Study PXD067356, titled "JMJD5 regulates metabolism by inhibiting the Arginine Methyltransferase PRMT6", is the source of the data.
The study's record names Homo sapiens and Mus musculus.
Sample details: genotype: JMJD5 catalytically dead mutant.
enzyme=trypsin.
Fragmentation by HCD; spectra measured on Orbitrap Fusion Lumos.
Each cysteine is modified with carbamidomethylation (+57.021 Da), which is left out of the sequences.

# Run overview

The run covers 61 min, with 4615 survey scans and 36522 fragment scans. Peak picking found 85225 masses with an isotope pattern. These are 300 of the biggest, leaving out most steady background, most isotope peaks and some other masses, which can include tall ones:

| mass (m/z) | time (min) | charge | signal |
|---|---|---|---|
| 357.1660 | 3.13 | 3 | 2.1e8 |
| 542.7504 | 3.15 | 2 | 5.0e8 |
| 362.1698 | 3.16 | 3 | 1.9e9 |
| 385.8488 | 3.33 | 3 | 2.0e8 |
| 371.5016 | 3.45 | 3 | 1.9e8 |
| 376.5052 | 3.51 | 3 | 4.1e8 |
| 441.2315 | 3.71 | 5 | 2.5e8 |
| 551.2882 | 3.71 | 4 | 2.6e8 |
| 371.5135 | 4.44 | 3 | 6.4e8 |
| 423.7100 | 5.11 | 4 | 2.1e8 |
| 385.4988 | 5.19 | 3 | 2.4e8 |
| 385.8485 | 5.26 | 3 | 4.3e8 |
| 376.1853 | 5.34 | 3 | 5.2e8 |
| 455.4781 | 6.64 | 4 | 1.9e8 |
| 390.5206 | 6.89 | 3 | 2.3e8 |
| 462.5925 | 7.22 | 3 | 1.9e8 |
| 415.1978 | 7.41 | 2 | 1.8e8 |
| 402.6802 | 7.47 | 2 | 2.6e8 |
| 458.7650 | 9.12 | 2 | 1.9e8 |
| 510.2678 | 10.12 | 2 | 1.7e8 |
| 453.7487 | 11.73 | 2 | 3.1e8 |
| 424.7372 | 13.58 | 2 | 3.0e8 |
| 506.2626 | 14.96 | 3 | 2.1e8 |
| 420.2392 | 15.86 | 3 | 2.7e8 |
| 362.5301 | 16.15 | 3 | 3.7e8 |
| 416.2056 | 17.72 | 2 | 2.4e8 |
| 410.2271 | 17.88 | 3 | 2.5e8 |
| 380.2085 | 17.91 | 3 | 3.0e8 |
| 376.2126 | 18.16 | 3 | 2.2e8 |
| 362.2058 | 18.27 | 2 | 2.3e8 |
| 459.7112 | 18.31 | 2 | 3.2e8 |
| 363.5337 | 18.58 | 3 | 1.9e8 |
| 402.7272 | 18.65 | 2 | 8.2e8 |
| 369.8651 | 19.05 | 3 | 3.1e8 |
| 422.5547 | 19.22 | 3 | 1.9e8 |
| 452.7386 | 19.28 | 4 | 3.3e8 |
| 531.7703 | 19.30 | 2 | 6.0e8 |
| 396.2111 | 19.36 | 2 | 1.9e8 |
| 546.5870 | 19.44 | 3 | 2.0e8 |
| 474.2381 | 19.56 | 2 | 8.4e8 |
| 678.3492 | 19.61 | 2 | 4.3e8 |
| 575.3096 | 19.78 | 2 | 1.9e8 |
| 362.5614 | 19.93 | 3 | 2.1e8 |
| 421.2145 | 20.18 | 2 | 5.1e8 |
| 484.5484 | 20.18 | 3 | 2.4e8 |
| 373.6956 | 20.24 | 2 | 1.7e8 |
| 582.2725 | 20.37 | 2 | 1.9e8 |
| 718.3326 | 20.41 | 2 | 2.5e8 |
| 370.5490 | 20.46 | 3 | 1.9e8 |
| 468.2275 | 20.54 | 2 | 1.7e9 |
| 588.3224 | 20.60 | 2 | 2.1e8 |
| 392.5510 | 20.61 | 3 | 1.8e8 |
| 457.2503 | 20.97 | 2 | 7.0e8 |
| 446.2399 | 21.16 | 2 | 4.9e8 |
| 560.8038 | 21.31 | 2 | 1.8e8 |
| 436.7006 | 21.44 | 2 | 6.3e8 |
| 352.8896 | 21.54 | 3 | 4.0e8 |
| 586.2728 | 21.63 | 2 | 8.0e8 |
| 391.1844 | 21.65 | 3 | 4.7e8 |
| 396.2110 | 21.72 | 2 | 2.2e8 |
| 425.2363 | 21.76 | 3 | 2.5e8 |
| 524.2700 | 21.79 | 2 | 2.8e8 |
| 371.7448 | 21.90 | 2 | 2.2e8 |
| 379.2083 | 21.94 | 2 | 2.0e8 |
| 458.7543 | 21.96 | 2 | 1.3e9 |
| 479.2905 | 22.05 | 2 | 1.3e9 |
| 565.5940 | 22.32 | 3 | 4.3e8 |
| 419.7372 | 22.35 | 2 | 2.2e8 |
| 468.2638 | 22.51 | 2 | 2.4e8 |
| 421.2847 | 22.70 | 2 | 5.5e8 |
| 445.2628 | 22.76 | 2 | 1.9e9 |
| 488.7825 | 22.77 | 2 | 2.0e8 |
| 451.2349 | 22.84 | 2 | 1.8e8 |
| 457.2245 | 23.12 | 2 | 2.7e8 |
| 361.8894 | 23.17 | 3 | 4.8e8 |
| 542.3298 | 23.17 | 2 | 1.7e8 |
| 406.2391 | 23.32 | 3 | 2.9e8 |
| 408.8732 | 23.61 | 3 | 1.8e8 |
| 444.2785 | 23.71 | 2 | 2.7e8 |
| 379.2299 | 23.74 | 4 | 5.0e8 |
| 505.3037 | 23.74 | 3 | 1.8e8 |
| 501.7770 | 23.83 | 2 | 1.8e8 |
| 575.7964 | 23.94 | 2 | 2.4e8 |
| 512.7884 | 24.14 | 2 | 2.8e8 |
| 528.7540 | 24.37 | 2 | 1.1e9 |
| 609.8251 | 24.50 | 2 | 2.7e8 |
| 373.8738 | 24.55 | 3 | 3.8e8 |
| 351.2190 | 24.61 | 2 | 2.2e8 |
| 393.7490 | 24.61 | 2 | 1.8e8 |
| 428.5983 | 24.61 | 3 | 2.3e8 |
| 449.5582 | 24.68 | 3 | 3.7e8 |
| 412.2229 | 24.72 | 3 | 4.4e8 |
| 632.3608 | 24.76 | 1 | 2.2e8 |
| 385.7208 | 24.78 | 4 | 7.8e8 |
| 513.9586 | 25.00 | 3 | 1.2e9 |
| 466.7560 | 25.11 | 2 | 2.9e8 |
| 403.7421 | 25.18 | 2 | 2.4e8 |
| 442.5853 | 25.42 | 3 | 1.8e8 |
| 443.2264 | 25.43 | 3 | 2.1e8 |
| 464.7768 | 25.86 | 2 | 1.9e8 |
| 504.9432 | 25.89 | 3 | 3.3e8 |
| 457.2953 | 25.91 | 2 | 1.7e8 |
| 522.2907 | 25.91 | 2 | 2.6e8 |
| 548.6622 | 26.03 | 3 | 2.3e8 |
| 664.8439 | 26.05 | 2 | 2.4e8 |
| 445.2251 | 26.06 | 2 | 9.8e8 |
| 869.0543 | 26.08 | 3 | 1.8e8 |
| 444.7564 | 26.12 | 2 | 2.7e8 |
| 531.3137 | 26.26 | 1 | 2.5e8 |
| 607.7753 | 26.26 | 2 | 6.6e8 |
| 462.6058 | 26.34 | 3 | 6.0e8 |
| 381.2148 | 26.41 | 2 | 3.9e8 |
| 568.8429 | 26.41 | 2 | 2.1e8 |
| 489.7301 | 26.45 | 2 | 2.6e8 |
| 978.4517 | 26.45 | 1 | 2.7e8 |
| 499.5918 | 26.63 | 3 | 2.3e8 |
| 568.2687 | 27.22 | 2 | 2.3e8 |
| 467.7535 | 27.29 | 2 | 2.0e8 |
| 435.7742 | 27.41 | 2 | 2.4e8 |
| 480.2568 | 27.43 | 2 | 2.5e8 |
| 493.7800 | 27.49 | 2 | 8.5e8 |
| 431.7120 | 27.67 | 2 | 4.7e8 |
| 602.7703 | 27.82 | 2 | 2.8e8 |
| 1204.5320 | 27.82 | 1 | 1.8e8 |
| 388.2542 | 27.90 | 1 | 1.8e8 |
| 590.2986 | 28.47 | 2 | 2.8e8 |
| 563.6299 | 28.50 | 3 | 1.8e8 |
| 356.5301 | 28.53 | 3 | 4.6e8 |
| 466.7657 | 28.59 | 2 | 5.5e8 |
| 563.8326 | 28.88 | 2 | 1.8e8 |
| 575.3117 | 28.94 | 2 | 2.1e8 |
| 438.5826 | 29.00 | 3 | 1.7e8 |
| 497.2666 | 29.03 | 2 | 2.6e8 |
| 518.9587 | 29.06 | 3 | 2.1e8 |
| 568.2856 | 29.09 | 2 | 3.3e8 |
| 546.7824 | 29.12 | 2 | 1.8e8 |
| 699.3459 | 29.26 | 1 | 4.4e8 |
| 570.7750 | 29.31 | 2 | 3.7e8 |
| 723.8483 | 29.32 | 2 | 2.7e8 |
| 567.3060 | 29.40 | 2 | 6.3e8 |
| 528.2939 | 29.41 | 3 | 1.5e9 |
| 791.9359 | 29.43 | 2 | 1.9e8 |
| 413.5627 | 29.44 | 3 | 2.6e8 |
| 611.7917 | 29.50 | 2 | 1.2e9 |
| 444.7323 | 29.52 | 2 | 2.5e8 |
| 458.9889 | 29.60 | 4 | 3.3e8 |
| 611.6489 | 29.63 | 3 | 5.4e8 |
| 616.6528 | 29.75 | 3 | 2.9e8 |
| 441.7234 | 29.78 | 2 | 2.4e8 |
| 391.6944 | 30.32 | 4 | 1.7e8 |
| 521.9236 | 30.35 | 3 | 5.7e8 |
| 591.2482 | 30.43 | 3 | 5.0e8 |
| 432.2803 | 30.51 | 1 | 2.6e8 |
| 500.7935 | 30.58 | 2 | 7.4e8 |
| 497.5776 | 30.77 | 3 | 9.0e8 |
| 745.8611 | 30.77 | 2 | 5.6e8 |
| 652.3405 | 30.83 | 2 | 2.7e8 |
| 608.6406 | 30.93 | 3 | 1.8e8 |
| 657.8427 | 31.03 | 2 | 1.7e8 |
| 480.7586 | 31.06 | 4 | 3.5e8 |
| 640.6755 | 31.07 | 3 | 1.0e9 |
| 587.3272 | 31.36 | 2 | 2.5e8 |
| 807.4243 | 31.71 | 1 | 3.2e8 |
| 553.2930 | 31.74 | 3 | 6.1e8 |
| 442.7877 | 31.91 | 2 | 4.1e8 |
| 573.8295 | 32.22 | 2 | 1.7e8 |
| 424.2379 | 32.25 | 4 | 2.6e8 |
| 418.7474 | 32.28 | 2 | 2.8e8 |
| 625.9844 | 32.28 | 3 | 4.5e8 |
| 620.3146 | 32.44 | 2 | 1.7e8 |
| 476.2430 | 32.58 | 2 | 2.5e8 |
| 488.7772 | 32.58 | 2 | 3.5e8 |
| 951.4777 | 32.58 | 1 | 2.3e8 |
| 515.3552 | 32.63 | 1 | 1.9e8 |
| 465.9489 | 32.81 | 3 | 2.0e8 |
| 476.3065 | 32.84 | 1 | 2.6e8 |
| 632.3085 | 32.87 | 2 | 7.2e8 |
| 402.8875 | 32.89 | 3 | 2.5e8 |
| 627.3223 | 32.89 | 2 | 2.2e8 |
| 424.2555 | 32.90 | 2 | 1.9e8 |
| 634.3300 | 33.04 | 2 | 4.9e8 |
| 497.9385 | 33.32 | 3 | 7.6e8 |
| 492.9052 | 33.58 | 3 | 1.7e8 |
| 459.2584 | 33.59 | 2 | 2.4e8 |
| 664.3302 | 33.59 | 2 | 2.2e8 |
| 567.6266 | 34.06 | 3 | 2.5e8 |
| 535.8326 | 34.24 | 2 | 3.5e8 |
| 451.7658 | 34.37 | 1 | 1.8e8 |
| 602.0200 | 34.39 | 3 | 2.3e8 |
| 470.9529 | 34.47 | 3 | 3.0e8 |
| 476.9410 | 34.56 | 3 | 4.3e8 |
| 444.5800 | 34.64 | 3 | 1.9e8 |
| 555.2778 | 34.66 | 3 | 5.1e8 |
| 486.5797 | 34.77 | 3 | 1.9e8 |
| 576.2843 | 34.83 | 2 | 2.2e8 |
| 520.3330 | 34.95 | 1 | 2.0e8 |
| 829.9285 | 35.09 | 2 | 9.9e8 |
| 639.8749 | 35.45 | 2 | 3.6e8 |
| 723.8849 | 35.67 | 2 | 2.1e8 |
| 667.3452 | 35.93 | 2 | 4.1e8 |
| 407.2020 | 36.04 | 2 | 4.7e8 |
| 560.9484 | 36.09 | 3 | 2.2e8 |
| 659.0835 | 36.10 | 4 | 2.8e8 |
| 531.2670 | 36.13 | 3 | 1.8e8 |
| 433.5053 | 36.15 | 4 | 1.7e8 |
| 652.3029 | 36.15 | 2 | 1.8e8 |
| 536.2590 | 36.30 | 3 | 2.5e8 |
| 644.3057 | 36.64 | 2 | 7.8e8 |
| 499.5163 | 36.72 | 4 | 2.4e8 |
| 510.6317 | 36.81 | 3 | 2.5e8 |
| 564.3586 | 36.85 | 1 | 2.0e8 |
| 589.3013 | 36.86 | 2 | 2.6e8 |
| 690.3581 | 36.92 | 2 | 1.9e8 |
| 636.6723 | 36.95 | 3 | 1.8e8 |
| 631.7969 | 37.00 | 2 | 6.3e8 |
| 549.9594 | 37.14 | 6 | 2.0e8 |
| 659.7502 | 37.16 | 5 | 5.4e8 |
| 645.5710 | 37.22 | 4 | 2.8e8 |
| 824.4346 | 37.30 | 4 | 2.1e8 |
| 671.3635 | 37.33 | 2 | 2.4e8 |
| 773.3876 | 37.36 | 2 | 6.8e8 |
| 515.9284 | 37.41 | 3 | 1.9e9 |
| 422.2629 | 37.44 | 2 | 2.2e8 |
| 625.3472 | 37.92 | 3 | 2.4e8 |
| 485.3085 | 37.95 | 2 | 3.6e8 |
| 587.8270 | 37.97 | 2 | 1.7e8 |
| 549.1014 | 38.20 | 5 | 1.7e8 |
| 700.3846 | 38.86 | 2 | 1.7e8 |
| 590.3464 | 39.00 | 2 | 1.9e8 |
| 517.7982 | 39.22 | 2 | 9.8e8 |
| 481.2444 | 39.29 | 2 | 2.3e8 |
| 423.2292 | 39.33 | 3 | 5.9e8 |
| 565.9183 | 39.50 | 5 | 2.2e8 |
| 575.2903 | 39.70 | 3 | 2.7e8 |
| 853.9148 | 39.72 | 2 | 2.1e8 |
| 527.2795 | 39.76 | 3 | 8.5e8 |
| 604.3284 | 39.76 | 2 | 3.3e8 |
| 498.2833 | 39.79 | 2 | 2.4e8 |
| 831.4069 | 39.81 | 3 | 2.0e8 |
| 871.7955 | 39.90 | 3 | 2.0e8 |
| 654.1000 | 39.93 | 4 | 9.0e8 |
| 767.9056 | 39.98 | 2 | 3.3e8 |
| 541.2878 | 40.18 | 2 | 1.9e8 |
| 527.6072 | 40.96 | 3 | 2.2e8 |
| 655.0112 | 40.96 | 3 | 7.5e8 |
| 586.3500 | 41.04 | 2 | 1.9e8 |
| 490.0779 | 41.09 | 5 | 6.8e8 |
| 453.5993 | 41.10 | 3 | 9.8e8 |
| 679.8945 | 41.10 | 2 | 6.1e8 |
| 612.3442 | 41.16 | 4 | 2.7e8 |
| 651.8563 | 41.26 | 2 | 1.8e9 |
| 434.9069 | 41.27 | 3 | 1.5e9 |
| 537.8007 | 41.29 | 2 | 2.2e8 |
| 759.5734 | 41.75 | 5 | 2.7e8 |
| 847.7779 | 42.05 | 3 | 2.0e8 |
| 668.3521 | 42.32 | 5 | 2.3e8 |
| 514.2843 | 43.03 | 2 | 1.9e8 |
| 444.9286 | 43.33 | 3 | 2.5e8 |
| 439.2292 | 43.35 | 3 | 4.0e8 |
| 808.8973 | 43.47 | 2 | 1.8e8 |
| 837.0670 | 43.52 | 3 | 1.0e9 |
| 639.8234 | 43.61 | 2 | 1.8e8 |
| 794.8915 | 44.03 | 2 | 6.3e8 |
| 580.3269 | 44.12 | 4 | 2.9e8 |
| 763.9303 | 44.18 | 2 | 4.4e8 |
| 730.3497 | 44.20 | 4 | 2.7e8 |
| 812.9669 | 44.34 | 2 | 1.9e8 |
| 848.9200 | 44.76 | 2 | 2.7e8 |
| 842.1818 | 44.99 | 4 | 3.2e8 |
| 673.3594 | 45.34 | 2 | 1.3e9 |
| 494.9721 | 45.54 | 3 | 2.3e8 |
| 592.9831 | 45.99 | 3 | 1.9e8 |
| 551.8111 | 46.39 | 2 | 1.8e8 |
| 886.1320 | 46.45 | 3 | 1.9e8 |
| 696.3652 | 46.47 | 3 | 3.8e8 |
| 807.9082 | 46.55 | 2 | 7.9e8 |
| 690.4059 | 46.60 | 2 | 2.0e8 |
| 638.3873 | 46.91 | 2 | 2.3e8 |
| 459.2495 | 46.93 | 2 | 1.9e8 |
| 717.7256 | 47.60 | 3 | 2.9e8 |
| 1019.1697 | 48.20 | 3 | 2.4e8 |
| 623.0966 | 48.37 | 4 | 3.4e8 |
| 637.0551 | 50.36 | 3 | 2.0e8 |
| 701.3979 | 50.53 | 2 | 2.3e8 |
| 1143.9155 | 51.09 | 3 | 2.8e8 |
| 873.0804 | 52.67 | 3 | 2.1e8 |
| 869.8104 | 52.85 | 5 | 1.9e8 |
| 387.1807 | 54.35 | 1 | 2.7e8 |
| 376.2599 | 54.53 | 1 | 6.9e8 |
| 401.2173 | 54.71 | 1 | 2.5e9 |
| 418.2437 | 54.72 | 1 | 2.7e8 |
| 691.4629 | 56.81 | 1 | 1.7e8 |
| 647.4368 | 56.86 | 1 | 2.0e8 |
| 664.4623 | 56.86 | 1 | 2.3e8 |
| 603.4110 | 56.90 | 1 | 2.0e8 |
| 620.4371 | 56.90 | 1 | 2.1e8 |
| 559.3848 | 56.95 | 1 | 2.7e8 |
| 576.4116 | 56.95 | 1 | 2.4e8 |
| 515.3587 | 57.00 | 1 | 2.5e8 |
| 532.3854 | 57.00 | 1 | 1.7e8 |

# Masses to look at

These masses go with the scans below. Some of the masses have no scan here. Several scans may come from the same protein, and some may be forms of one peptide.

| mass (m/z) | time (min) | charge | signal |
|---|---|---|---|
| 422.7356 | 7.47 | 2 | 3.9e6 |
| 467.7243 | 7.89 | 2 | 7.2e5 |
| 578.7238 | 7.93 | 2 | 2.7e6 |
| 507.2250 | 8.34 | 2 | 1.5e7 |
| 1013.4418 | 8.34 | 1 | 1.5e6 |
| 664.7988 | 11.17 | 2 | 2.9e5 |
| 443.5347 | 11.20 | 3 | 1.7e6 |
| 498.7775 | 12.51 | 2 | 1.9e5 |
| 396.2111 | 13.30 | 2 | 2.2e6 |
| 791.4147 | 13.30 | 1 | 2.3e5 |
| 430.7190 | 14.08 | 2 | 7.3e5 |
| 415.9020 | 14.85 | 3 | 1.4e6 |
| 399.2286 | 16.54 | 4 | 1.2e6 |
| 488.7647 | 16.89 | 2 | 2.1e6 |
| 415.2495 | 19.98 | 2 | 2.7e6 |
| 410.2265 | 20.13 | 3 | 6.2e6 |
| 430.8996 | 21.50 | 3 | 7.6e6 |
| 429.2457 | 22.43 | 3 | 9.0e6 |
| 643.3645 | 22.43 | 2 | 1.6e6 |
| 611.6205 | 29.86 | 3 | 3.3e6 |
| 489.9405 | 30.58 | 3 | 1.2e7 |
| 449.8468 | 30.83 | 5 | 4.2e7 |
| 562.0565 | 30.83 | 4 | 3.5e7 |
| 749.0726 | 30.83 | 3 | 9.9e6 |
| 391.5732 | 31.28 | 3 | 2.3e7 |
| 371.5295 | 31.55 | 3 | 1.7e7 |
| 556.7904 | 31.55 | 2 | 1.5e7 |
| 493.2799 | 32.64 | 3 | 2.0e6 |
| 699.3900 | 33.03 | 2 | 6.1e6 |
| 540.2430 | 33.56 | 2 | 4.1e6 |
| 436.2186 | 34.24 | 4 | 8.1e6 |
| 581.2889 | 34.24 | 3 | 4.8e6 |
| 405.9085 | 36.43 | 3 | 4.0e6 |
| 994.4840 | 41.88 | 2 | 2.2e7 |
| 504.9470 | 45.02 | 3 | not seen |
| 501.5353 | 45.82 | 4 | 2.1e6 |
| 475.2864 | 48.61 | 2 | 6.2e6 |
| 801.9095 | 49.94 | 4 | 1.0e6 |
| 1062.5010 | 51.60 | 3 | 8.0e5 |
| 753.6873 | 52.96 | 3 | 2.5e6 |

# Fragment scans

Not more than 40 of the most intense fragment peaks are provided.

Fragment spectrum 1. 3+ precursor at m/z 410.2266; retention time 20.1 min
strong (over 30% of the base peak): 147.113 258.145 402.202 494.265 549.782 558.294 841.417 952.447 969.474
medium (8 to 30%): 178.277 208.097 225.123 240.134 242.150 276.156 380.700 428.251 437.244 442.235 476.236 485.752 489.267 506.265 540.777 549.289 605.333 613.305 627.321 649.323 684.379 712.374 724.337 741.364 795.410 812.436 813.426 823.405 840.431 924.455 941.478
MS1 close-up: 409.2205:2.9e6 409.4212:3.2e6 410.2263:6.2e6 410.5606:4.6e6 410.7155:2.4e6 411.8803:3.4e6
Assignment: LQNIRDNVEK, 0.99
Source protein: Protein MIS12 homolog (MIS12, Q9H081)
Fragment assignments: 147.113 -> y1, 225.123 -> b2-NH3, 242.150 -> b2, 258.145 -> y2-H2O, 276.156 -> y2, 380.700 -> y6^2, 437.244 -> y7^2, 485.752 -> y8-NH3^2, 489.267 -> y4, 494.265 -> y8^2, 549.289 -> y9-H2O^2, 549.782 -> y9-NH3^2, 558.294 -> y9^2

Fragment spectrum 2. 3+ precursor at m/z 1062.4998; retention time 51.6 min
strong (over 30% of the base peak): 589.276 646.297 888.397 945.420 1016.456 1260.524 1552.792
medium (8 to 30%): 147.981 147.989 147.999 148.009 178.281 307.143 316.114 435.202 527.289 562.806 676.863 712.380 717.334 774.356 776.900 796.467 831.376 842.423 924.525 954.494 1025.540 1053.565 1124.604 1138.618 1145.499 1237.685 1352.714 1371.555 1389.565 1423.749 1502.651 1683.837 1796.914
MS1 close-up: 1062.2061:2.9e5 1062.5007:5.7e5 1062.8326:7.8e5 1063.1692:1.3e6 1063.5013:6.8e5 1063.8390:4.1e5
Assignment: VDLAQRLQEALDAEMLEDEAGGGGAGPGGACK, 0.99
Source protein: Heterogeneous nuclear ribonucleoprotein U-like protein 2 (HNRNPUL2, Q1KMD3)
Fragment assignments: 307.143 -> y2, 316.114 -> internal DAE, 435.202 -> y4, 527.289 -> internal RLQE, 562.806 -> b10^2, 589.276 -> y6, 646.297 -> y7, 676.863 -> b12^2, 712.380 -> b13^2, 717.334 -> y8, 774.356 -> y9, 776.900 -> b14^2, 796.467 -> b7, 831.376 -> y10, 842.423 -> b15^2, 888.397 -> y11, 924.525 -> b8, 945.420 -> y12, 1016.456 -> y13, 1053.565 -> b9, 1124.604 -> b10, 1145.499 -> y14, 1237.685 -> b11, 1260.524 -> y15, 1352.714 -> b12, 1371.555 -> y16-H2O, 1389.565 -> y16, 1423.749 -> b13, 1502.651 -> y17, 1552.792 -> b14, 1683.837 -> b15, 1796.914 -> b16

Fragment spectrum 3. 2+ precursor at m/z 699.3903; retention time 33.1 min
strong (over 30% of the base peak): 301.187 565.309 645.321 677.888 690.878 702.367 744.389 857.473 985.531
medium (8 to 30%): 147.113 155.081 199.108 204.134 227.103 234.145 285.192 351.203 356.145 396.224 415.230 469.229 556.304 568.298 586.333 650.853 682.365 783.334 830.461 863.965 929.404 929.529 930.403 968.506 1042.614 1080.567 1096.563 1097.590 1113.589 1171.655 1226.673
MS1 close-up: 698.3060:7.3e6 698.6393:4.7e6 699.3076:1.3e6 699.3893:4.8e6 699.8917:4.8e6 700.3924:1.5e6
Assignment: (carb)-KLQQLVTENPGK, 0.90
Source protein: Nucleotidyltransferase MB21D2 (MB21D2, Q8IYB1)
Fragment assignments: 147.113 -> y1, 155.081 -> internal PG, 204.134 -> y2, 285.192 -> b2, 301.187 -> y3, 396.224 -> b3-NH3, 415.230 -> y4, 645.321 -> y6, 690.878 -> p-NH3^2, 744.389 -> y7, 857.473 -> y8, 968.506 -> y9-NH3, 985.531 -> y9, 1080.567 -> b9-NH3, 1096.563 -> y10-NH3, 1097.590 -> b9, 1113.589 -> y10, 1226.673 -> y11

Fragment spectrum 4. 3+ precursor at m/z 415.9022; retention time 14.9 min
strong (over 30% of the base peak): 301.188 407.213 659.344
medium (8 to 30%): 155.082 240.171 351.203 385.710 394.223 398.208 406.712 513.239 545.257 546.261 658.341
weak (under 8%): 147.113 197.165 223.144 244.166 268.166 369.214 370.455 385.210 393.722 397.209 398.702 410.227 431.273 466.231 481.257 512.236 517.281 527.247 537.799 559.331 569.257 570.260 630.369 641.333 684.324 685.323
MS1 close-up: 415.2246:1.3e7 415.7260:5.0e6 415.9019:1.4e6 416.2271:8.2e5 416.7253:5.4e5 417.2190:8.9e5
Assignment: (carb)-KLETTAQQRK, 0.40 or anything else, 0.60
Source protein: Bifunctional 3'-5' exonuclease/ATP-dependent helicase WRN (WRN, Q14191), if the peptide is right
Fragment assignments: 147.113 -> y1, 268.166 -> b2-NH3, 397.209 -> b3-NH3, 410.227 -> p-NH3^3, 431.273 -> y3, 481.257 -> y8^2, 537.799 -> y9^2, 559.331 -> y4, 630.369 -> y5

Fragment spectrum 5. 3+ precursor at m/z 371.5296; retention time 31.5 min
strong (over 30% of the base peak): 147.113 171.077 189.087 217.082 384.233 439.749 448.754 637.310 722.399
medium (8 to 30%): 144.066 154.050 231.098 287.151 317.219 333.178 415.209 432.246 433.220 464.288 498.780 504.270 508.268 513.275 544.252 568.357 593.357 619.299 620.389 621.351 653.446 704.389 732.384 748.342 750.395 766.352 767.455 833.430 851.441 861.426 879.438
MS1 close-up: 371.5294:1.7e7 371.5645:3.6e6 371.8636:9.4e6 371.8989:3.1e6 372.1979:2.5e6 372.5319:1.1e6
Assignment: SEEFRFGIK, 0.99
Source protein: HAUS augmin-like complex subunit 1 (HAUS1, Q96CS2)
Fragment assignments: 147.113 -> y1, 189.087 -> a2, 217.082 -> b2, 317.219 -> y3, 384.233 -> y6^2, 415.209 -> internal EFR-H2O, 433.220 -> internal EFR, 439.749 -> y7-H2O^2, 448.754 -> y7^2, 464.288 -> y4, 504.270 -> y8-H2O^2, 508.268 -> internal FRFG, 513.275 -> y8^2, 620.389 -> y5, 767.455 -> y6

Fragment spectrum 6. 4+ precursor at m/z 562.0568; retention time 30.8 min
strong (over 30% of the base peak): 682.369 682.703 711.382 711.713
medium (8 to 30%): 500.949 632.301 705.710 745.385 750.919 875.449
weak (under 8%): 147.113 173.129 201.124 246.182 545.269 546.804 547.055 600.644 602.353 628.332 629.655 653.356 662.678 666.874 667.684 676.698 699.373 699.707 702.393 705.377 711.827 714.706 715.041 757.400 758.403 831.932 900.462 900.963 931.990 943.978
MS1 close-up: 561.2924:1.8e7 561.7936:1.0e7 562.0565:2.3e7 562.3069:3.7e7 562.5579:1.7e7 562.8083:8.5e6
Assignment: LSSVRSDPAEHLRTAIEHVK, 0.99
Source protein: Nucleotidyltransferase MB21D2 (MB21D2, Q8IYB1)
Fragment assignments: 147.113 -> y1, 173.129 -> a2, 201.124 -> b2, 246.182 -> y2, 500.949 -> y13^3, 602.353 -> y10^2, 653.356 -> y17^3, 666.874 -> y11^2, 682.369 -> y18^3, 682.703 -> y18^3 isotope, 702.393 -> y12^2, 711.382 -> y19^3, 711.713 -> y19^3 isotope, 745.385 -> b7, 750.919 -> y13^2, 931.990 -> b17^2

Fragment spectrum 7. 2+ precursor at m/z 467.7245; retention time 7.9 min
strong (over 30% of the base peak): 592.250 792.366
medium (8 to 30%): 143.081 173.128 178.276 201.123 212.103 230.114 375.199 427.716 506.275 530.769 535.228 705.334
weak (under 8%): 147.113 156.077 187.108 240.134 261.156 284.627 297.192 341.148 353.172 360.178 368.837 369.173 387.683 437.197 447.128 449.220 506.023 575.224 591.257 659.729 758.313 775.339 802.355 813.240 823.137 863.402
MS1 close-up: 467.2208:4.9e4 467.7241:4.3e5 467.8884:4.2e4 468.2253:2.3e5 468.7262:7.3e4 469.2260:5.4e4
Assignment: AASLGCNNK, 0.99
Source protein: Nucleotidyltransferase MB21D2 (MB21D2, Q8IYB1)
Fragment assignments: 143.081 -> b2, 147.113 -> y1, 173.128 -> internal SL-CO, 201.123 -> internal SL, 212.103 -> b3-H2O, 230.114 -> b3, 261.156 -> y2, 353.172 -> y6^2, 375.199 -> y3, 387.683 -> y7-H2O^2, 535.228 -> y4, 575.224 -> y5-NH3, 592.250 -> y5, 705.334 -> y6, 775.339 -> y7-NH3, 792.366 -> y7, 863.402 -> y8

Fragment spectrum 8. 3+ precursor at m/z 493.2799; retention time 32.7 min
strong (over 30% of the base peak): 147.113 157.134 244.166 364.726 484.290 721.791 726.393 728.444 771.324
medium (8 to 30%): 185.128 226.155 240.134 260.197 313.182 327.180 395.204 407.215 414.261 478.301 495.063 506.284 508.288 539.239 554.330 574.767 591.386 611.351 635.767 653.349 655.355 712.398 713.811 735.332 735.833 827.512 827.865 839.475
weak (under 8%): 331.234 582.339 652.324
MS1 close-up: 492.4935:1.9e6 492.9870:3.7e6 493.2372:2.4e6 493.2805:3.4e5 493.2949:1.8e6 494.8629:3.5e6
Assignment: (ac)-ARHVFLTGPPGVGK, 0.99
Source protein: Cancer-related nucleoside-triphosphatase (NTPCR, Q9BSD7)
Fragment assignments: 147.113 -> y1, 327.180 -> b5^2, 407.215 -> b3, 506.284 -> b4, 554.330 -> y6, 611.351 -> y7, 653.349 -> b5, 712.398 -> y8

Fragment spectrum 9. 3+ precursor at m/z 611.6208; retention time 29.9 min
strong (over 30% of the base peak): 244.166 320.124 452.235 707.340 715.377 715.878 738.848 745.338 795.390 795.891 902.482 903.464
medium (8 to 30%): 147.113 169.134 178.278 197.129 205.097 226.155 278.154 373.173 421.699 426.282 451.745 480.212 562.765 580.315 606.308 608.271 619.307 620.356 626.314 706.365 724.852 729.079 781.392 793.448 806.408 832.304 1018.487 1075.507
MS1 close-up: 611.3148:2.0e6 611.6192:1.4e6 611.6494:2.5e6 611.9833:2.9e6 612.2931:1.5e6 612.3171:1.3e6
Assignment: EHCYNQVPVELSTEK, 0.90
Source protein: Bifunctional 3'-5' exonuclease/ATP-dependent helicase WRN (WRN, Q14191)
Fragment assignments: 147.113 -> y1, 451.745 -> y8^2, 706.365 -> y6, 832.304 -> b6, 902.482 -> y8
Probable second peptide in the scan: FGDPVVQSDMK [z=2] - 205.097 -> b2, 278.154 -> y2, 320.124 -> b3, 480.212 -> y4, 608.271 -> y5, 707.340 -> y6, 806.408 -> y7, 903.464 -> y8, 1018.487 -> y9, 1075.507 -> y10

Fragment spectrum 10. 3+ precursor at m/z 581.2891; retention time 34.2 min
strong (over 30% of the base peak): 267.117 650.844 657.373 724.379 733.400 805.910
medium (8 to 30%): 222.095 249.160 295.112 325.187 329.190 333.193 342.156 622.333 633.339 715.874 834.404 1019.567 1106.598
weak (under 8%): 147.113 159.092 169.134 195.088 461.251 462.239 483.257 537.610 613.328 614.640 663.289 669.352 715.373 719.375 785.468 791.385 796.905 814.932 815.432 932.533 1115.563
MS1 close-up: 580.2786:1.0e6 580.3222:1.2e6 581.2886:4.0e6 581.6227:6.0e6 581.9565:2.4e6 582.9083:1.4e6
Assignment: MYFGHSSFKPVQWK, 0.99
Source protein: Bifunctional 3'-5' exonuclease/ATP-dependent helicase WRN (WRN, Q14191)
Fragment assignments: 147.113 -> y1, 159.092 -> imm(W), 195.088 -> internal GH, 267.117 -> a2, 295.112 -> b2, 325.187 -> internal PVQ, 329.190 -> y5^2, 333.193 -> y2, 342.156 -> internal FGH, 461.251 -> y3, 483.257 -> y12^3, 537.610 -> y13^3, 613.328 -> y10-H2O^2, 622.333 -> y10^2, 650.844 -> y11^2, 657.373 -> y5, 715.373 -> y12-H2O^2, 715.874 -> y12-H2O^2 isotope, 724.379 -> y12^2, 785.468 -> y6, 796.905 -> y13-H2O^2, 805.910 -> y13^2, 932.533 -> y7, 1019.567 -> y8, 1106.598 -> y9

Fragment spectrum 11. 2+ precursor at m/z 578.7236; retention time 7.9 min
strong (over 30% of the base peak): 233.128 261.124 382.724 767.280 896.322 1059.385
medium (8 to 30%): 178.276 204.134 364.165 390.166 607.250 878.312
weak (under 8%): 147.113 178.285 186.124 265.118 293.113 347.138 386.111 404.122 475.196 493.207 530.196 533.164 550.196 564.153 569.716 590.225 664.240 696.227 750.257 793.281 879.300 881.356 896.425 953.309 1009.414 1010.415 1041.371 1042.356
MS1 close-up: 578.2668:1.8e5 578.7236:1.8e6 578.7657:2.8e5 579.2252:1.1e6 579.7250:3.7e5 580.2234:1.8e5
Assignment: none found

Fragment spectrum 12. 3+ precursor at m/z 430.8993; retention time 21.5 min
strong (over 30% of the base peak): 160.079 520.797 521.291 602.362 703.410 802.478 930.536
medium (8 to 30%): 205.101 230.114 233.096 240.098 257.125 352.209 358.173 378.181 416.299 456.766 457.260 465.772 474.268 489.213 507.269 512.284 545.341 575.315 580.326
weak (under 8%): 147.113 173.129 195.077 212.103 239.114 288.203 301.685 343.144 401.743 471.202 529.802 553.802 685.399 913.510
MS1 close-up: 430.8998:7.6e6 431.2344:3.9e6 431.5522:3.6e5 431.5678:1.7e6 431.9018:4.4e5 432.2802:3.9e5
Assignment: MTQQVTGELRK, 0.99
Source protein: Bifunctional 3'-5' exonuclease/ATP-dependent helicase WRN (WRN, Q14191)
Fragment assignments: 147.113 -> y1, 205.101 -> a2, 212.103 -> internal TQ-H2O, 230.114 -> internal TQ, 233.096 -> b2, 257.125 -> internal QQ, 301.685 -> y5^2, 343.144 -> b3-H2O, 352.209 -> y6^2, 358.173 -> internal TQQ, 401.743 -> y7^2, 416.299 -> y3, 456.766 -> y8-H2O^2, 457.260 -> y8-NH3^2, 465.772 -> y8^2, 471.202 -> b4-H2O, 489.213 -> b4, 520.797 -> y9-H2O^2, 521.291 -> y9-NH3^2, 529.802 -> y9^2, 545.341 -> y4, 580.326 -> y10^2, 602.362 -> y5, 685.399 -> y6-H2O, 703.410 -> y6, 802.478 -> y7, 913.510 -> y8-NH3, 930.536 -> y8

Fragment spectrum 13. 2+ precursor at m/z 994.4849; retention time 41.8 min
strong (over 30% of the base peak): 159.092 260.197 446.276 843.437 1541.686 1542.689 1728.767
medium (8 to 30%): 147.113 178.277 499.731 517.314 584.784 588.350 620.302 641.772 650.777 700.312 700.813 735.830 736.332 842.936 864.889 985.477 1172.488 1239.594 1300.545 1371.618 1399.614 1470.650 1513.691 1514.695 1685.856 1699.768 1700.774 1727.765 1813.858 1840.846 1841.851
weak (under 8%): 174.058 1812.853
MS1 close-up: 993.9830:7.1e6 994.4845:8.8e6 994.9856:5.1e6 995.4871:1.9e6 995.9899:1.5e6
Assignment: (carb)-MEPQEERETQVAAWLK, 0.30 or anything else, 0.70
Source protein: HAUS augmin-like complex subunit 1 (HAUS1, Q96CS2), if the peptide is right
Fragment assignments: 147.113 -> y1, 159.092 -> imm(W), 260.197 -> y2, 446.276 -> y3, 517.314 -> y4, 588.350 -> y5, 700.813 -> b11^2, 736.332 -> b12^2, 842.936 -> y14^2, 843.437 -> y14^2 isotope, 864.889 -> b14^2, 985.477 -> p-H2O^2, 1514.695 -> a13, 1542.689 -> b13, 1700.774 -> a14, 1728.767 -> b14, 1813.858 -> a15, 1841.851 -> b15

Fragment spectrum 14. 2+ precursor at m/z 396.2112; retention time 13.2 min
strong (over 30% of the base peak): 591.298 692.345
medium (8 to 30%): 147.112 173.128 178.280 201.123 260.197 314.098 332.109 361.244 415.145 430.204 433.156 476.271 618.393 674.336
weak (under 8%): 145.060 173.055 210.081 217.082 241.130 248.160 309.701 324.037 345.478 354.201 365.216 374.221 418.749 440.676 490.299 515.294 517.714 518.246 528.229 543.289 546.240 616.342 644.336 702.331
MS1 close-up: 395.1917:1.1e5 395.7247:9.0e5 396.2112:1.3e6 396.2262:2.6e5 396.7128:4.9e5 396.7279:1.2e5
Assignment: VTDDTLK, 0.99
Source protein: Twinkle mtDNA helicase (TWNK, Q96RR1)
Fragment assignments: 147.112 -> y1, 173.128 -> a2, 201.123 -> b2, 217.082 -> internal TD, 260.197 -> y2, 314.098 -> internal TDD-H2O, 332.109 -> internal TDD, 361.244 -> y3, 433.156 -> internal TDDT, 476.271 -> y4, 591.298 -> y5, 674.336 -> y6-H2O, 692.345 -> y6

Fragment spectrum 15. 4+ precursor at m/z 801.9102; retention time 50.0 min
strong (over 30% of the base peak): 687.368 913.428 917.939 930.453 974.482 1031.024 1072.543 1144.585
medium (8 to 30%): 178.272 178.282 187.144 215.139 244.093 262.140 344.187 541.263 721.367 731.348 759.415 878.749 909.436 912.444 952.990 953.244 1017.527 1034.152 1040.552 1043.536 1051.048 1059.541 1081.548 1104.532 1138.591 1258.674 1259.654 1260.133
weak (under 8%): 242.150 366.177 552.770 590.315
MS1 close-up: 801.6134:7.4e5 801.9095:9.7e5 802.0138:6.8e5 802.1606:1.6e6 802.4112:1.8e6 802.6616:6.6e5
Assignment: NFRDLLTDEPFSRQDIITLQDPTNLDK, 0.90
Source protein: RING-type E3 ubiquitin-protein ligase PPIL2 (PPIL2, Q13356)
Fragment assignments: 187.144 -> internal LT-CO, 215.139 -> internal LT, 242.150 -> internal LQ, 244.093 -> internal QD, 262.140 -> y2, 344.187 -> y6^2, 541.263 -> internal PTNLD, 552.770 -> b9^2, 590.315 -> y5, 687.368 -> y6, 721.367 -> b18^3, 731.348 -> internal PFSRQD, 759.415 -> b6, 912.444 -> y8-H2O, 913.428 -> y8-NH3, 917.939 -> b15^2, 930.453 -> y8, 974.482 -> b16^2, 1031.024 -> b17^2, 1043.536 -> y9, 1051.048 -> y18^2, 1072.543 -> b18-H2O^2, 1081.548 -> b18^2, 1104.532 -> b9, 1144.585 -> y10

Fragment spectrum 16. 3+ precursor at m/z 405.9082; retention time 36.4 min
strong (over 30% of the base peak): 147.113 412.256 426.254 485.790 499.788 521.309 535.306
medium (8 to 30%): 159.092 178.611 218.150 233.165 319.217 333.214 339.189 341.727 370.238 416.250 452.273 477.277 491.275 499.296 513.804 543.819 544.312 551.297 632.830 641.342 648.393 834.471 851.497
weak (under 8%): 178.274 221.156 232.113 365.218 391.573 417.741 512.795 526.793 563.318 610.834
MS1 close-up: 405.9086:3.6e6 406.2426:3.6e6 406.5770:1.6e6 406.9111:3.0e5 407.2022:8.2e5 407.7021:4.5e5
Assignment: (carb)-RRLPVWFAK, 0.80 or anything else, 0.20
Source protein: Bifunctional 3'-5' exonuclease/ATP-dependent helicase WRN (WRN, Q14191), if the peptide is right
Fragment assignments: 147.113 -> y1, 159.092 -> imm(W), 178.611 -> b2^2, 218.150 -> y2, 333.214 -> b5^2, 339.189 -> b2-NH3, 365.218 -> y3, 417.741 -> b6-NH3^2, 426.254 -> b6^2, 452.273 -> b3-NH3, 491.275 -> b7-NH3^2, 499.788 -> b7^2, 526.793 -> b8-NH3^2, 535.306 -> b8^2, 551.297 -> y4, 648.393 -> b5-NH3, 834.471 -> b6-NH3, 851.497 -> b6

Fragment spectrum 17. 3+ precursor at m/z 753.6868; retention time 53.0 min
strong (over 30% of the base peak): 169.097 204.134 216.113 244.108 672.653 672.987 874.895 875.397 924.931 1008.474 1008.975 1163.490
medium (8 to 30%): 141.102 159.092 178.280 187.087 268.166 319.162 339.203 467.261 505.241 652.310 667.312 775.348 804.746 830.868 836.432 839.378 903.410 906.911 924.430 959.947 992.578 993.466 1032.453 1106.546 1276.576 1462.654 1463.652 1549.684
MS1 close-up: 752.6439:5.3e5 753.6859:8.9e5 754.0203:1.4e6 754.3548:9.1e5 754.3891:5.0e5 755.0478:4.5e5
Assignment: GWPAVAQSWLMENHFWDGK, 0.99
Source protein: Nucleotidyltransferase MB21D2 (MB21D2, Q8IYB1)
Fragment assignments: 141.102 -> internal PA-CO, 159.092 -> imm(W), 169.097 -> internal PA, 204.134 -> y2, 216.113 -> a2, 244.108 -> b2, 268.166 -> internal PAV, 319.162 -> y3, 339.203 -> internal PAVA, 467.261 -> internal PAVAQ, 505.241 -> y4, 652.310 -> y5, 672.653 -> y17^3, 672.987 -> y17^3 isotope, 775.348 -> y12^2, 830.868 -> y13-NH3^2, 839.378 -> y13^2, 874.895 -> y14^2, 875.397 -> y14^2 isotope, 903.410 -> y7, 924.430 -> y15^2, 924.931 -> y15^2 isotope, 959.947 -> y16^2, 1008.474 -> y17^2, 1008.975 -> y17^2 isotope, 1032.453 -> y8, 1163.490 -> y9, 1276.576 -> y10, 1462.654 -> y11, 1463.652 -> y11 isotope, 1549.684 -> y12

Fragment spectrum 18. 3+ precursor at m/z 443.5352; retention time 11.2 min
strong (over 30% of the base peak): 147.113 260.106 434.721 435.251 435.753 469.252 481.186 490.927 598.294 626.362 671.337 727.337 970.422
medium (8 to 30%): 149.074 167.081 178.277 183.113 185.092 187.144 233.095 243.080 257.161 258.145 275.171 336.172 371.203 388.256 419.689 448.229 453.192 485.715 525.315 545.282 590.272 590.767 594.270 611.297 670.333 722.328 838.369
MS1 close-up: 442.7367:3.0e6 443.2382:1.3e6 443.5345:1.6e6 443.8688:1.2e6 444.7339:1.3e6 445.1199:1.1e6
Assignment: MQVDQEEGHQK, 0.99
Source protein: Heat shock 70 kDa protein 4L (HSPA4L, O95757)
Fragment assignments: 147.113 -> y1, 243.080 -> b2-NH3, 257.161 -> y2-H2O, 258.145 -> y2-NH3, 260.106 -> b2, 275.171 -> y2, 419.689 -> y7-NH3^2, 469.252 -> y4, 485.715 -> y8^2, 590.272 -> y10-H2O^2, 590.767 -> y10-NH3^2, 598.294 -> y5, 727.337 -> y6, 838.369 -> y7-NH3, 970.422 -> y8

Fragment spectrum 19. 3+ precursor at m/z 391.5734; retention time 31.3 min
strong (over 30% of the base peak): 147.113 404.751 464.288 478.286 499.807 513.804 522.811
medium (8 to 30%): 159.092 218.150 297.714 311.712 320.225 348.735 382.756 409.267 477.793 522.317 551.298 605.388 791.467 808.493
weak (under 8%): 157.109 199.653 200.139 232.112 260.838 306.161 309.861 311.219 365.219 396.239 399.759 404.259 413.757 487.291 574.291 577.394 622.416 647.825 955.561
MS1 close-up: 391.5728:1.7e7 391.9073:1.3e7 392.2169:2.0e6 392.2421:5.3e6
Assignment: RRLPVWFAK, 0.99
Source protein: Bifunctional 3'-5' exonuclease/ATP-dependent helicase WRN (WRN, Q14191)
Fragment assignments: 147.113 -> y1, 157.109 -> b2^2, 159.092 -> imm(W), 200.139 -> y2-H2O, 218.150 -> y2, 311.712 -> b5^2, 365.219 -> y3, 396.239 -> b6-NH3^2, 404.751 -> b6^2, 409.267 -> b3-NH3, 478.286 -> b7^2, 513.804 -> b8^2, 551.298 -> y4, 605.388 -> b5-NH3, 622.416 -> b5, 791.467 -> b6-NH3, 808.493 -> b6, 955.561 -> b7

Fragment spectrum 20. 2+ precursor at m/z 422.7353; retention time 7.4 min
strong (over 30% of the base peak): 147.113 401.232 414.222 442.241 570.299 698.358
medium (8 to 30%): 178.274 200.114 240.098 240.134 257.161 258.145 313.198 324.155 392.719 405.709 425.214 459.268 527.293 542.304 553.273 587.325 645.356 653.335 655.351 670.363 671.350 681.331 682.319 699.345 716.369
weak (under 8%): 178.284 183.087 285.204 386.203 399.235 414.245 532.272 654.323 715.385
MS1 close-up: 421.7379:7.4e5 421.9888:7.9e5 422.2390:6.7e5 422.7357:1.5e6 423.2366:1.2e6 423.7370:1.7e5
Assignment: LDRGQQK, 0.80 or anything else, 0.20
Source protein: Myotubularin-related protein 12 (Mtmr12, Q80TA6, Mus musculus), if the peptide is right
Fragment assignments: 147.113 -> y1, 257.161 -> y2-H2O, 258.145 -> y2-NH3, 386.203 -> y3-NH3, 414.222 -> p-NH3^2, 414.245 -> a4, 425.214 -> b4-NH3, 442.241 -> b4, 542.304 -> a5, 553.273 -> b5-NH3, 570.299 -> b5, 670.363 -> a6, 681.331 -> b6-NH3, 698.358 -> b6

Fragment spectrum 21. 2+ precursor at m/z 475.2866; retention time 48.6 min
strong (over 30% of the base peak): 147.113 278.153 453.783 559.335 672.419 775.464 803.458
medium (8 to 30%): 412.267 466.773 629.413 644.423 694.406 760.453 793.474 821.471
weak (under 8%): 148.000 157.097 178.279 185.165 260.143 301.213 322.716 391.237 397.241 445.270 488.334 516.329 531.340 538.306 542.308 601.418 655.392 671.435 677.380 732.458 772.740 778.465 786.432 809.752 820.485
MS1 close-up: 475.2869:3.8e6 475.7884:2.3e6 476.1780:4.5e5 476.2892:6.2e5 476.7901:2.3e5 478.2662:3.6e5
Assignment: (carb)-LVRFLMK, 0.90
Source protein: Small nuclear ribonucleoprotein Sm D1 (SNRPD1, P62314)
Fragment assignments: 147.113 -> y1, 157.097 -> b1, 260.143 -> y2-H2O, 278.153 -> y2, 391.237 -> y3, 397.241 -> y6^2, 412.267 -> b3, 466.773 -> p-NH3^2, 516.329 -> internal VRFL, 531.340 -> a4, 538.306 -> y4, 542.308 -> b4-NH3, 559.335 -> b4, 644.423 -> a5, 655.392 -> b5-NH3, 672.419 -> b5, 677.380 -> y5-NH3, 694.406 -> y5, 775.464 -> a6, 786.432 -> b6-NH3, 793.474 -> y6, 803.458 -> b6

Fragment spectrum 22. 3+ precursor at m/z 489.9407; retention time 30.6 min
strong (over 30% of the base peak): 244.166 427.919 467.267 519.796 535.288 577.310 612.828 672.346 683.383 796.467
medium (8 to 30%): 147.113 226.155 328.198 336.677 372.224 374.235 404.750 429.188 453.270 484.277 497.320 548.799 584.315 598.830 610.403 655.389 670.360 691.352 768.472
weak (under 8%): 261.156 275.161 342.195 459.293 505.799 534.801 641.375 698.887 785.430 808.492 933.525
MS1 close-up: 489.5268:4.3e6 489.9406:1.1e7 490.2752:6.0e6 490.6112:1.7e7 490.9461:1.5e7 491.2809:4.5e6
Assignment: ADIRQVIHYGAPK, 0.99
Source protein: Bifunctional 3'-5' exonuclease/ATP-dependent helicase WRN (WRN, Q14191)
Fragment assignments: 147.113 -> y1, 226.155 -> y2-H2O, 244.166 -> y2, 336.677 -> y6^2, 342.195 -> b6^2, 372.224 -> y4, 427.919 -> y11^3, 429.188 -> internal HYGA, 467.267 -> b8^2, 497.320 -> internal IRQV, 535.288 -> y5, 548.799 -> b9^2, 577.310 -> b10^2, 584.315 -> b5, 612.828 -> b11^2, 641.375 -> y11^2, 655.389 -> a6, 672.346 -> y6, 683.383 -> b6, 698.887 -> y12^2, 768.472 -> a7, 785.430 -> y7, 796.467 -> b7, 933.525 -> b8

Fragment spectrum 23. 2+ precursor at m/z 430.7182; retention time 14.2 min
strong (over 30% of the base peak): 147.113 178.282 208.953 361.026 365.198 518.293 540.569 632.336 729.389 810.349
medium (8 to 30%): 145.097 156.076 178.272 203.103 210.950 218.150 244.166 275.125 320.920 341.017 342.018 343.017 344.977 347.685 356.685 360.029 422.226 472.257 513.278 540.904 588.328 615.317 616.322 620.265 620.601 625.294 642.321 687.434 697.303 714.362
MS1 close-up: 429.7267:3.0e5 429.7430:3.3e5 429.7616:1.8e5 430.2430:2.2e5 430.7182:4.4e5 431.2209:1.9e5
Assignment: MPNGSAGVK, 0.99
Source protein: Heat shock 70 kDa protein 4L (HSPA4L, O95757)
Fragment assignments: 147.113 -> y1, 356.685 -> y8-NH3^2, 365.198 -> y8^2, 518.293 -> y6, 632.336 -> y7, 697.303 -> b8-NH3, 729.389 -> y8

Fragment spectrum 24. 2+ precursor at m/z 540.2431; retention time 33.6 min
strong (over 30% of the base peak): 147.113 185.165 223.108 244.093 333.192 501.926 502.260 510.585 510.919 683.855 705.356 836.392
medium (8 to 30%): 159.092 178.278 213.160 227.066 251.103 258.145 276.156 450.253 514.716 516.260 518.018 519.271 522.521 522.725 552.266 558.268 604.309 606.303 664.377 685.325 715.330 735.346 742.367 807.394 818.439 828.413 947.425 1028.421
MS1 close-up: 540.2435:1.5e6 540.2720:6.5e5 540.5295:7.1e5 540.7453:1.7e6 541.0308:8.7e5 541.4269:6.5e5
Assignment: DQTESWWK, 0.99
Source protein: Bifunctional 3'-5' exonuclease/ATP-dependent helicase WRN (WRN, Q14191)
Fragment assignments: 147.113 -> y1, 159.092 -> imm(W), 227.066 -> b2-NH3, 244.093 -> b2, 333.192 -> y2, 519.271 -> y3, 606.303 -> y4, 735.346 -> y5, 836.392 -> y6, 947.425 -> y7-NH3

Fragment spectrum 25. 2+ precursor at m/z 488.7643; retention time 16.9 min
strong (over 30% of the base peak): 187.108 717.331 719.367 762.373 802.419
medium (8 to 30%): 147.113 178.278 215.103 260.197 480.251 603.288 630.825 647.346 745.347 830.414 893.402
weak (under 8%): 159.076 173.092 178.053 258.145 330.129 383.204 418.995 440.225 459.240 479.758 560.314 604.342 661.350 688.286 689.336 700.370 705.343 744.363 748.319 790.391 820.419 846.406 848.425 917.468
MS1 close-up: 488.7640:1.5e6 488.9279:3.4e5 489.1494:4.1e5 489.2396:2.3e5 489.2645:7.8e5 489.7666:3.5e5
Assignment: RPEGYNLK, 0.99
Source protein: Serine/threonine-protein phosphatase 2A 55 kDa regulatory subunit B alpha isoform (PPP2R2A, P63151) (or a close relative)
Fragment assignments: 147.113 -> y1, 260.197 -> y2, 383.204 -> b3, 440.225 -> b4, 479.758 -> p-H2O^2, 480.251 -> p-NH3^2, 603.288 -> b5, 689.336 -> a6, 717.331 -> b6, 802.419 -> a7, 820.419 -> y7, 830.414 -> b7

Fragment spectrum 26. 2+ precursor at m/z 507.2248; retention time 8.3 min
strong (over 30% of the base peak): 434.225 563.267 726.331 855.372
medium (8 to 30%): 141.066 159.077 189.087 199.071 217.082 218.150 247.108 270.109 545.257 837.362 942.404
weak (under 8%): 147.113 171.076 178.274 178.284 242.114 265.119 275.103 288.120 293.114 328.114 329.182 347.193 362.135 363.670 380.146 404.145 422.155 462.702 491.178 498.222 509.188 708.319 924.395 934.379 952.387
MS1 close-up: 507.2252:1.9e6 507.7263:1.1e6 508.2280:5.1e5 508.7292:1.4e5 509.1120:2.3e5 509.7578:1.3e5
Assignment: ASEYESEAK, 0.99
Source protein: HAUS augmin-like complex subunit 1 (HAUS1, Q96CS2)
Fragment assignments: 141.066 -> b2-H2O, 147.113 -> y1, 159.077 -> b2, 189.087 -> internal SE-CO, 199.071 -> internal SE-H2O, 217.082 -> internal SE, 218.150 -> y2, 265.119 -> internal EY-CO, 270.109 -> b3-H2O, 275.103 -> internal EY-H2O, 288.120 -> b3, 293.114 -> internal EY, 329.182 -> y3-H2O, 347.193 -> y3, 362.135 -> internal SEY-H2O, 363.670 -> y6^2, 380.146 -> internal SEY, 404.145 -> internal EYE-H2O, 422.155 -> internal EYE, 434.225 -> y4, 462.702 -> y8-H2O^2, 498.222 -> p-H2O^2, 509.188 -> internal SEYE, 545.257 -> y5-H2O, 563.267 -> y5, 708.319 -> y6-H2O, 726.331 -> y6, 837.362 -> y7-H2O, 855.372 -> y7, 924.395 -> y8-H2O, 942.404 -> y8

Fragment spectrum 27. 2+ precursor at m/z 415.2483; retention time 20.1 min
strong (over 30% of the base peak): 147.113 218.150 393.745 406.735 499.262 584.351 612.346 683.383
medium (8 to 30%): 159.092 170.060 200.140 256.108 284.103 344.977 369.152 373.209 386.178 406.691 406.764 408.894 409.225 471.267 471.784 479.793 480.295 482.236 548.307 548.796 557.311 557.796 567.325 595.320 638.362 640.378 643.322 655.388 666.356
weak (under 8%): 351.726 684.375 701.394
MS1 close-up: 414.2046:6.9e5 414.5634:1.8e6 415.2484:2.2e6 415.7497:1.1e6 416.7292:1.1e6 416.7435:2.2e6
Assignment: (carb)-RGEIIAK, 0.65 or RVENIAK, 0.20 or LRNDLAK, 0.05
The fragments do not clearly separate these candidates.
Source protein: Heterogeneous nuclear ribonucleoprotein M (HNRNPM, P52272), if the peptide is right
Fragment assignments, assuming the first: 147.113 -> y1, 200.140 -> y2-H2O, 218.150 -> y2, 369.152 -> b3-NH3, 386.178 -> b3, 406.735 -> p-NH3^2, 471.267 -> a4, 482.236 -> b4-NH3, 499.262 -> b4, 584.351 -> a5, 595.320 -> b5-NH3, 612.346 -> b5, 655.388 -> a6, 666.356 -> b6-NH3, 683.383 -> b6

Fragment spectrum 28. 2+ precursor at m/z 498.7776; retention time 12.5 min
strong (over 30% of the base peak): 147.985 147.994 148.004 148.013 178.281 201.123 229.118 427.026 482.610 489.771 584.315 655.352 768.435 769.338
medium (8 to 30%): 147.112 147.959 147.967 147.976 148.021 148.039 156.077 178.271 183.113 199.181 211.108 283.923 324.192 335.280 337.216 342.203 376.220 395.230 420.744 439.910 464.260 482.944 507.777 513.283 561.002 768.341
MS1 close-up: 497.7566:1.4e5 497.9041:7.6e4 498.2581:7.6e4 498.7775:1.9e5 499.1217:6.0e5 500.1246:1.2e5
Assignment: EVLAAHTQK, 0.99
Source protein: Period circadian protein homolog 2 (PER2, O15055)
Fragment assignments: 147.112 -> y1, 201.123 -> a2, 211.108 -> b2-H2O, 229.118 -> b2, 324.192 -> b3-H2O, 342.203 -> b3, 376.220 -> y3, 395.230 -> b4-H2O, 489.771 -> p-H2O^2, 513.283 -> y4, 584.315 -> y5, 655.352 -> y6, 768.435 -> y7

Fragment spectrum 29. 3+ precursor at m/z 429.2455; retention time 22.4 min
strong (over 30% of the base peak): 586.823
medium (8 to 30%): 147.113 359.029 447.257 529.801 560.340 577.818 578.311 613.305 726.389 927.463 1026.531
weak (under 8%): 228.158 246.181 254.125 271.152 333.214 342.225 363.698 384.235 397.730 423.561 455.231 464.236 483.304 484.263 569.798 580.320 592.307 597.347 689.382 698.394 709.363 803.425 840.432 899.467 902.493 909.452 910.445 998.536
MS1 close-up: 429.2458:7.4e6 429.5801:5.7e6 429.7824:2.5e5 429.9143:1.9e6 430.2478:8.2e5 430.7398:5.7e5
Assignment: INRVNELNSVK, 0.99
Source protein: Aftiphilin (AFTPH, Q6ULP2)
Fragment assignments: 147.113 -> y1, 246.181 -> y2, 271.152 -> internal NR, 333.214 -> y3, 363.698 -> b6^2, 384.235 -> b3, 447.257 -> y4, 483.304 -> b4, 484.263 -> internal NRVN, 529.801 -> y9^2, 560.340 -> y5, 577.818 -> y10-H2O^2, 578.311 -> y10-NH3^2, 580.320 -> b5-NH3, 586.823 -> y10^2, 597.347 -> b5, 689.382 -> y6, 698.394 -> a6, 709.363 -> b6-NH3, 726.389 -> b6, 803.425 -> y7, 902.493 -> y8

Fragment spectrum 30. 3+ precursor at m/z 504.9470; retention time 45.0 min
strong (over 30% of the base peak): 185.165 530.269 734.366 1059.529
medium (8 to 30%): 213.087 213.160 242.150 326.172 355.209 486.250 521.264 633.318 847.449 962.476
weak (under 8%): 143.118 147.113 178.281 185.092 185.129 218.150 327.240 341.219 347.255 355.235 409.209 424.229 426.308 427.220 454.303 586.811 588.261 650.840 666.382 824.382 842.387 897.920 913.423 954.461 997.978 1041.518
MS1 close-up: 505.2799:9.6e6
Assignment: VIAGLPDLTFMHAK, 0.99
Source protein: Aftiphilin (AFTPH, Q6ULP2)
Fragment assignments: 147.113 -> y1, 185.092 -> internal PD-CO, 185.129 -> internal IA, 185.165 -> a2, 213.087 -> internal PD, 213.160 -> b2, 218.150 -> y2, 242.150 -> internal IAG, 326.172 -> internal LPD, 341.219 -> b4, 355.209 -> y3, 355.235 -> internal IAGL, 424.229 -> y7^2, 426.308 -> a5, 427.220 -> internal PDLT, 454.303 -> b5, 486.250 -> y4, 521.264 -> y9-H2O^2, 530.269 -> y9^2, 586.811 -> y10^2, 633.318 -> y5, 650.840 -> y12^2, 666.382 -> b7, 734.366 -> y6, 847.449 -> y7, 962.476 -> y8, 1041.518 -> y9-H2O, 1059.529 -> y9

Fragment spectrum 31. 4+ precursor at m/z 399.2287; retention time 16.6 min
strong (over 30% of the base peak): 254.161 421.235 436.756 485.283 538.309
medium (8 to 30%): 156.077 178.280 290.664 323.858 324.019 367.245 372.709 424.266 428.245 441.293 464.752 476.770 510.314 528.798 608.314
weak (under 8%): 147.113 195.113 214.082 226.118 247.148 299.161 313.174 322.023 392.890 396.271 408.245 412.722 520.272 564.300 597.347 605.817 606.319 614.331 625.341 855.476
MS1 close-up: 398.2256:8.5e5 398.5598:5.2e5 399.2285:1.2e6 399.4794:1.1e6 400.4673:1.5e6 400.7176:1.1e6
Assignment: RPLGNSPGERLNRK, 0.99
Source protein: Zinc finger protein 3 (ZNF3, P17036)
Fragment assignments: 147.113 -> y1, 254.161 -> b2, 313.174 -> b6^2, 323.858 -> y8^3, 367.245 -> b3, 396.271 -> a4, 408.245 -> y6^2, 424.266 -> b4, 428.245 -> y7-NH3^2, 436.756 -> y7^2, 476.770 -> y8-NH3^2, 485.283 -> y8^2, 510.314 -> a5, 528.798 -> y9^2, 538.309 -> b5, 597.347 -> a6, 605.817 -> y11-NH3^2, 606.319 -> y11-NH3^2 isotope, 608.314 -> b6-NH3, 614.331 -> y11^2, 625.341 -> b6, 855.476 -> y7-NH3

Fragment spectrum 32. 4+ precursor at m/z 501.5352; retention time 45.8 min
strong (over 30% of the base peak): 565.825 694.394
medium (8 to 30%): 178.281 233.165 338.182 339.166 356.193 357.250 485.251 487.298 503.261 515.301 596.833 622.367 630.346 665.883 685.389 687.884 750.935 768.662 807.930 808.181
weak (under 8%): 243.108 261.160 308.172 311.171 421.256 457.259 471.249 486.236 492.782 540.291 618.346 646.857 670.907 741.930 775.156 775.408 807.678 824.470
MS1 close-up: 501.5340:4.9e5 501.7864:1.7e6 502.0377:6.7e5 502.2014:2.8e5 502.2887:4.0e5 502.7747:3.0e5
Assignment: QNLFLGSLTSRLWPRSK, 0.99
Source protein: Mitochondrial import inner membrane translocase subunit TIM50 (TIMM50, Q3ZCQ8)
Fragment assignments: 233.165 -> internal LF-CO, 243.108 -> b2, 261.160 -> internal LF, 338.182 -> b3-H2O, 339.166 -> b3-NH3, 356.193 -> b3, 485.251 -> b4-H2O, 486.236 -> b4-NH3, 487.298 -> y4, 503.261 -> b4, 515.301 -> y8^2, 565.825 -> y9^2, 622.367 -> y10^2, 665.883 -> b12^2, 685.389 -> y12-H2O^2, 694.394 -> y12^2, 741.930 -> y13-H2O^2, 750.935 -> y13^2, 824.470 -> y14^2

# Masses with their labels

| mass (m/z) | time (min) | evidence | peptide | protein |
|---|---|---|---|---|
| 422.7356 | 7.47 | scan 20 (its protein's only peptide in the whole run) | LDRGQQK (uncertain) | Mtmr12, if the peptide is right (rests on one peptide) |
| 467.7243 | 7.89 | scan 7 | AASLGCNNK | MB21D2 |
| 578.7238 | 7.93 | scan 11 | unknown | - |
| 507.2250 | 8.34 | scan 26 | ASEYESEAK | HAUS1 |
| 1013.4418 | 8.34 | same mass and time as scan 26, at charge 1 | ASEYESEAK | HAUS1 |
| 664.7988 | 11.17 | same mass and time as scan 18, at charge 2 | MQVDQEEGHQK | HSPA4L |
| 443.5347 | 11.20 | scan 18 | MQVDQEEGHQK | HSPA4L |
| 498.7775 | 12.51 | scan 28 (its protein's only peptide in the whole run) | EVLAAHTQK | PER2 (rests on one peptide) |
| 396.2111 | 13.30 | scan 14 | VTDDTLK | TWNK |
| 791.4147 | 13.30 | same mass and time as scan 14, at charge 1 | VTDDTLK | TWNK |
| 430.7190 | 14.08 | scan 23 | MPNGSAGVK | HSPA4L |
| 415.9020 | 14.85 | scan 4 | (carb)-KLETTAQQRK (only a guess) | WRN, if the peptide is right |
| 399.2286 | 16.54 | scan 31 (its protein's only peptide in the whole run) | RPLGNSPGERLNRK | ZNF3 (rests on one peptide) |
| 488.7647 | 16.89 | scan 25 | RPEGYNLK | PPP2R2A (or a close relative) |
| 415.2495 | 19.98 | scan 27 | (carb)-RGEIIAK (uncertain) | HNRNPM, if the peptide is right |
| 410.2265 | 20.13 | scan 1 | LQNIRDNVEK | MIS12 |
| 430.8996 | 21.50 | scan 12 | MTQQVTGELRK | WRN |
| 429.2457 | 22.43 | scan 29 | INRVNELNSVK | AFTPH |
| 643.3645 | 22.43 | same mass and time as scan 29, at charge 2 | INRVNELNSVK | AFTPH |
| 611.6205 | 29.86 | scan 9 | EHCYNQVPVELSTEK | WRN |
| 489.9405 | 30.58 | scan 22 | ADIRQVIHYGAPK | WRN |
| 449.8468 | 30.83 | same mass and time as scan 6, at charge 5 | LSSVRSDPAEHLRTAIEHVK | MB21D2 |
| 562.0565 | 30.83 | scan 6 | LSSVRSDPAEHLRTAIEHVK | MB21D2 |
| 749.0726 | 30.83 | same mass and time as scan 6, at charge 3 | LSSVRSDPAEHLRTAIEHVK | MB21D2 |
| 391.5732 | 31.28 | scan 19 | RRLPVWFAK | WRN |
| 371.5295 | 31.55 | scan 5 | SEEFRFGIK | HAUS1 |
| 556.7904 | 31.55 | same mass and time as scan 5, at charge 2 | SEEFRFGIK | HAUS1 |
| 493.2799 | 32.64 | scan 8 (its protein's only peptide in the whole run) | (ac)-ARHVFLTGPPGVGK | NTPCR (rests on one peptide) |
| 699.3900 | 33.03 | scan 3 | (carb)-KLQQLVTENPGK | MB21D2 |
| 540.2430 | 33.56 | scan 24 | DQTESWWK | WRN |
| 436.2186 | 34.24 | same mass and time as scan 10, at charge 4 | MYFGHSSFKPVQWK | WRN |
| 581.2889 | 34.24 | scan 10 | MYFGHSSFKPVQWK | WRN |
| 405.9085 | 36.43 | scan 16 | (carb)-RRLPVWFAK (uncertain) | WRN, if the peptide is right |
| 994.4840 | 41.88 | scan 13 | (carb)-MEPQEERETQVAAWLK (only a guess) | HAUS1, if the peptide is right |
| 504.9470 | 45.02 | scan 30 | VIAGLPDLTFMHAK | AFTPH |
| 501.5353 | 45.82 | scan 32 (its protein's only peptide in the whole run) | QNLFLGSLTSRLWPRSK | TIMM50 (rests on one peptide) |
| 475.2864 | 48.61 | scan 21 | (carb)-LVRFLMK | SNRPD1 |
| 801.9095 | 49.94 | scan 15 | NFRDLLTDEPFSRQDIITLQDPTNLDK | PPIL2 |
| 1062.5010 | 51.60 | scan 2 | VDLAQRLQEALDAEMLEDEAGGGGAGPGGACK | HNRNPUL2 |
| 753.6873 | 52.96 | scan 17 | GWPAVAQSWLMENHFWDGK | MB21D2 |

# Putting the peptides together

- Scans 3, 6, 7 and 17: 4 peptides of Nucleotidyltransferase MB21D2 (MB21D2, Q8IYB1). These scans cover residues 11-19, 243-261, 400-419 and 457-468 of its 491 residues.
- Scans 5 and 26: 2 peptides of HAUS augmin-like complex subunit 1 (HAUS1, Q96CS2). These scans cover residues 62-70 and 189-197 of its 278 residues. Scan 13 may belong here too.
- Scans 9, 10, 12, 19, 22 and 24: 6 peptides of Bifunctional 3'-5' exonuclease/ATP-dependent helicase WRN (WRN, Q14191). These scans cover residues 542-555, 776-786, 831-843, 1009-1016, 1088-1102 and 1405-1413 of its 1432 residues. Scans 4 and 16 may belong here too.
- Scans 18 and 23: 2 peptides of Heat shock 70 kDa protein 4L (HSPA4L, O95757). These scans cover residues 94-102 and 529-539 of its 839 residues.
- Scans 29 and 30: 2 peptides of Aftiphilin (AFTPH, Q6ULP2). These scans cover residues 267-277 and 903-916 of its 936 residues.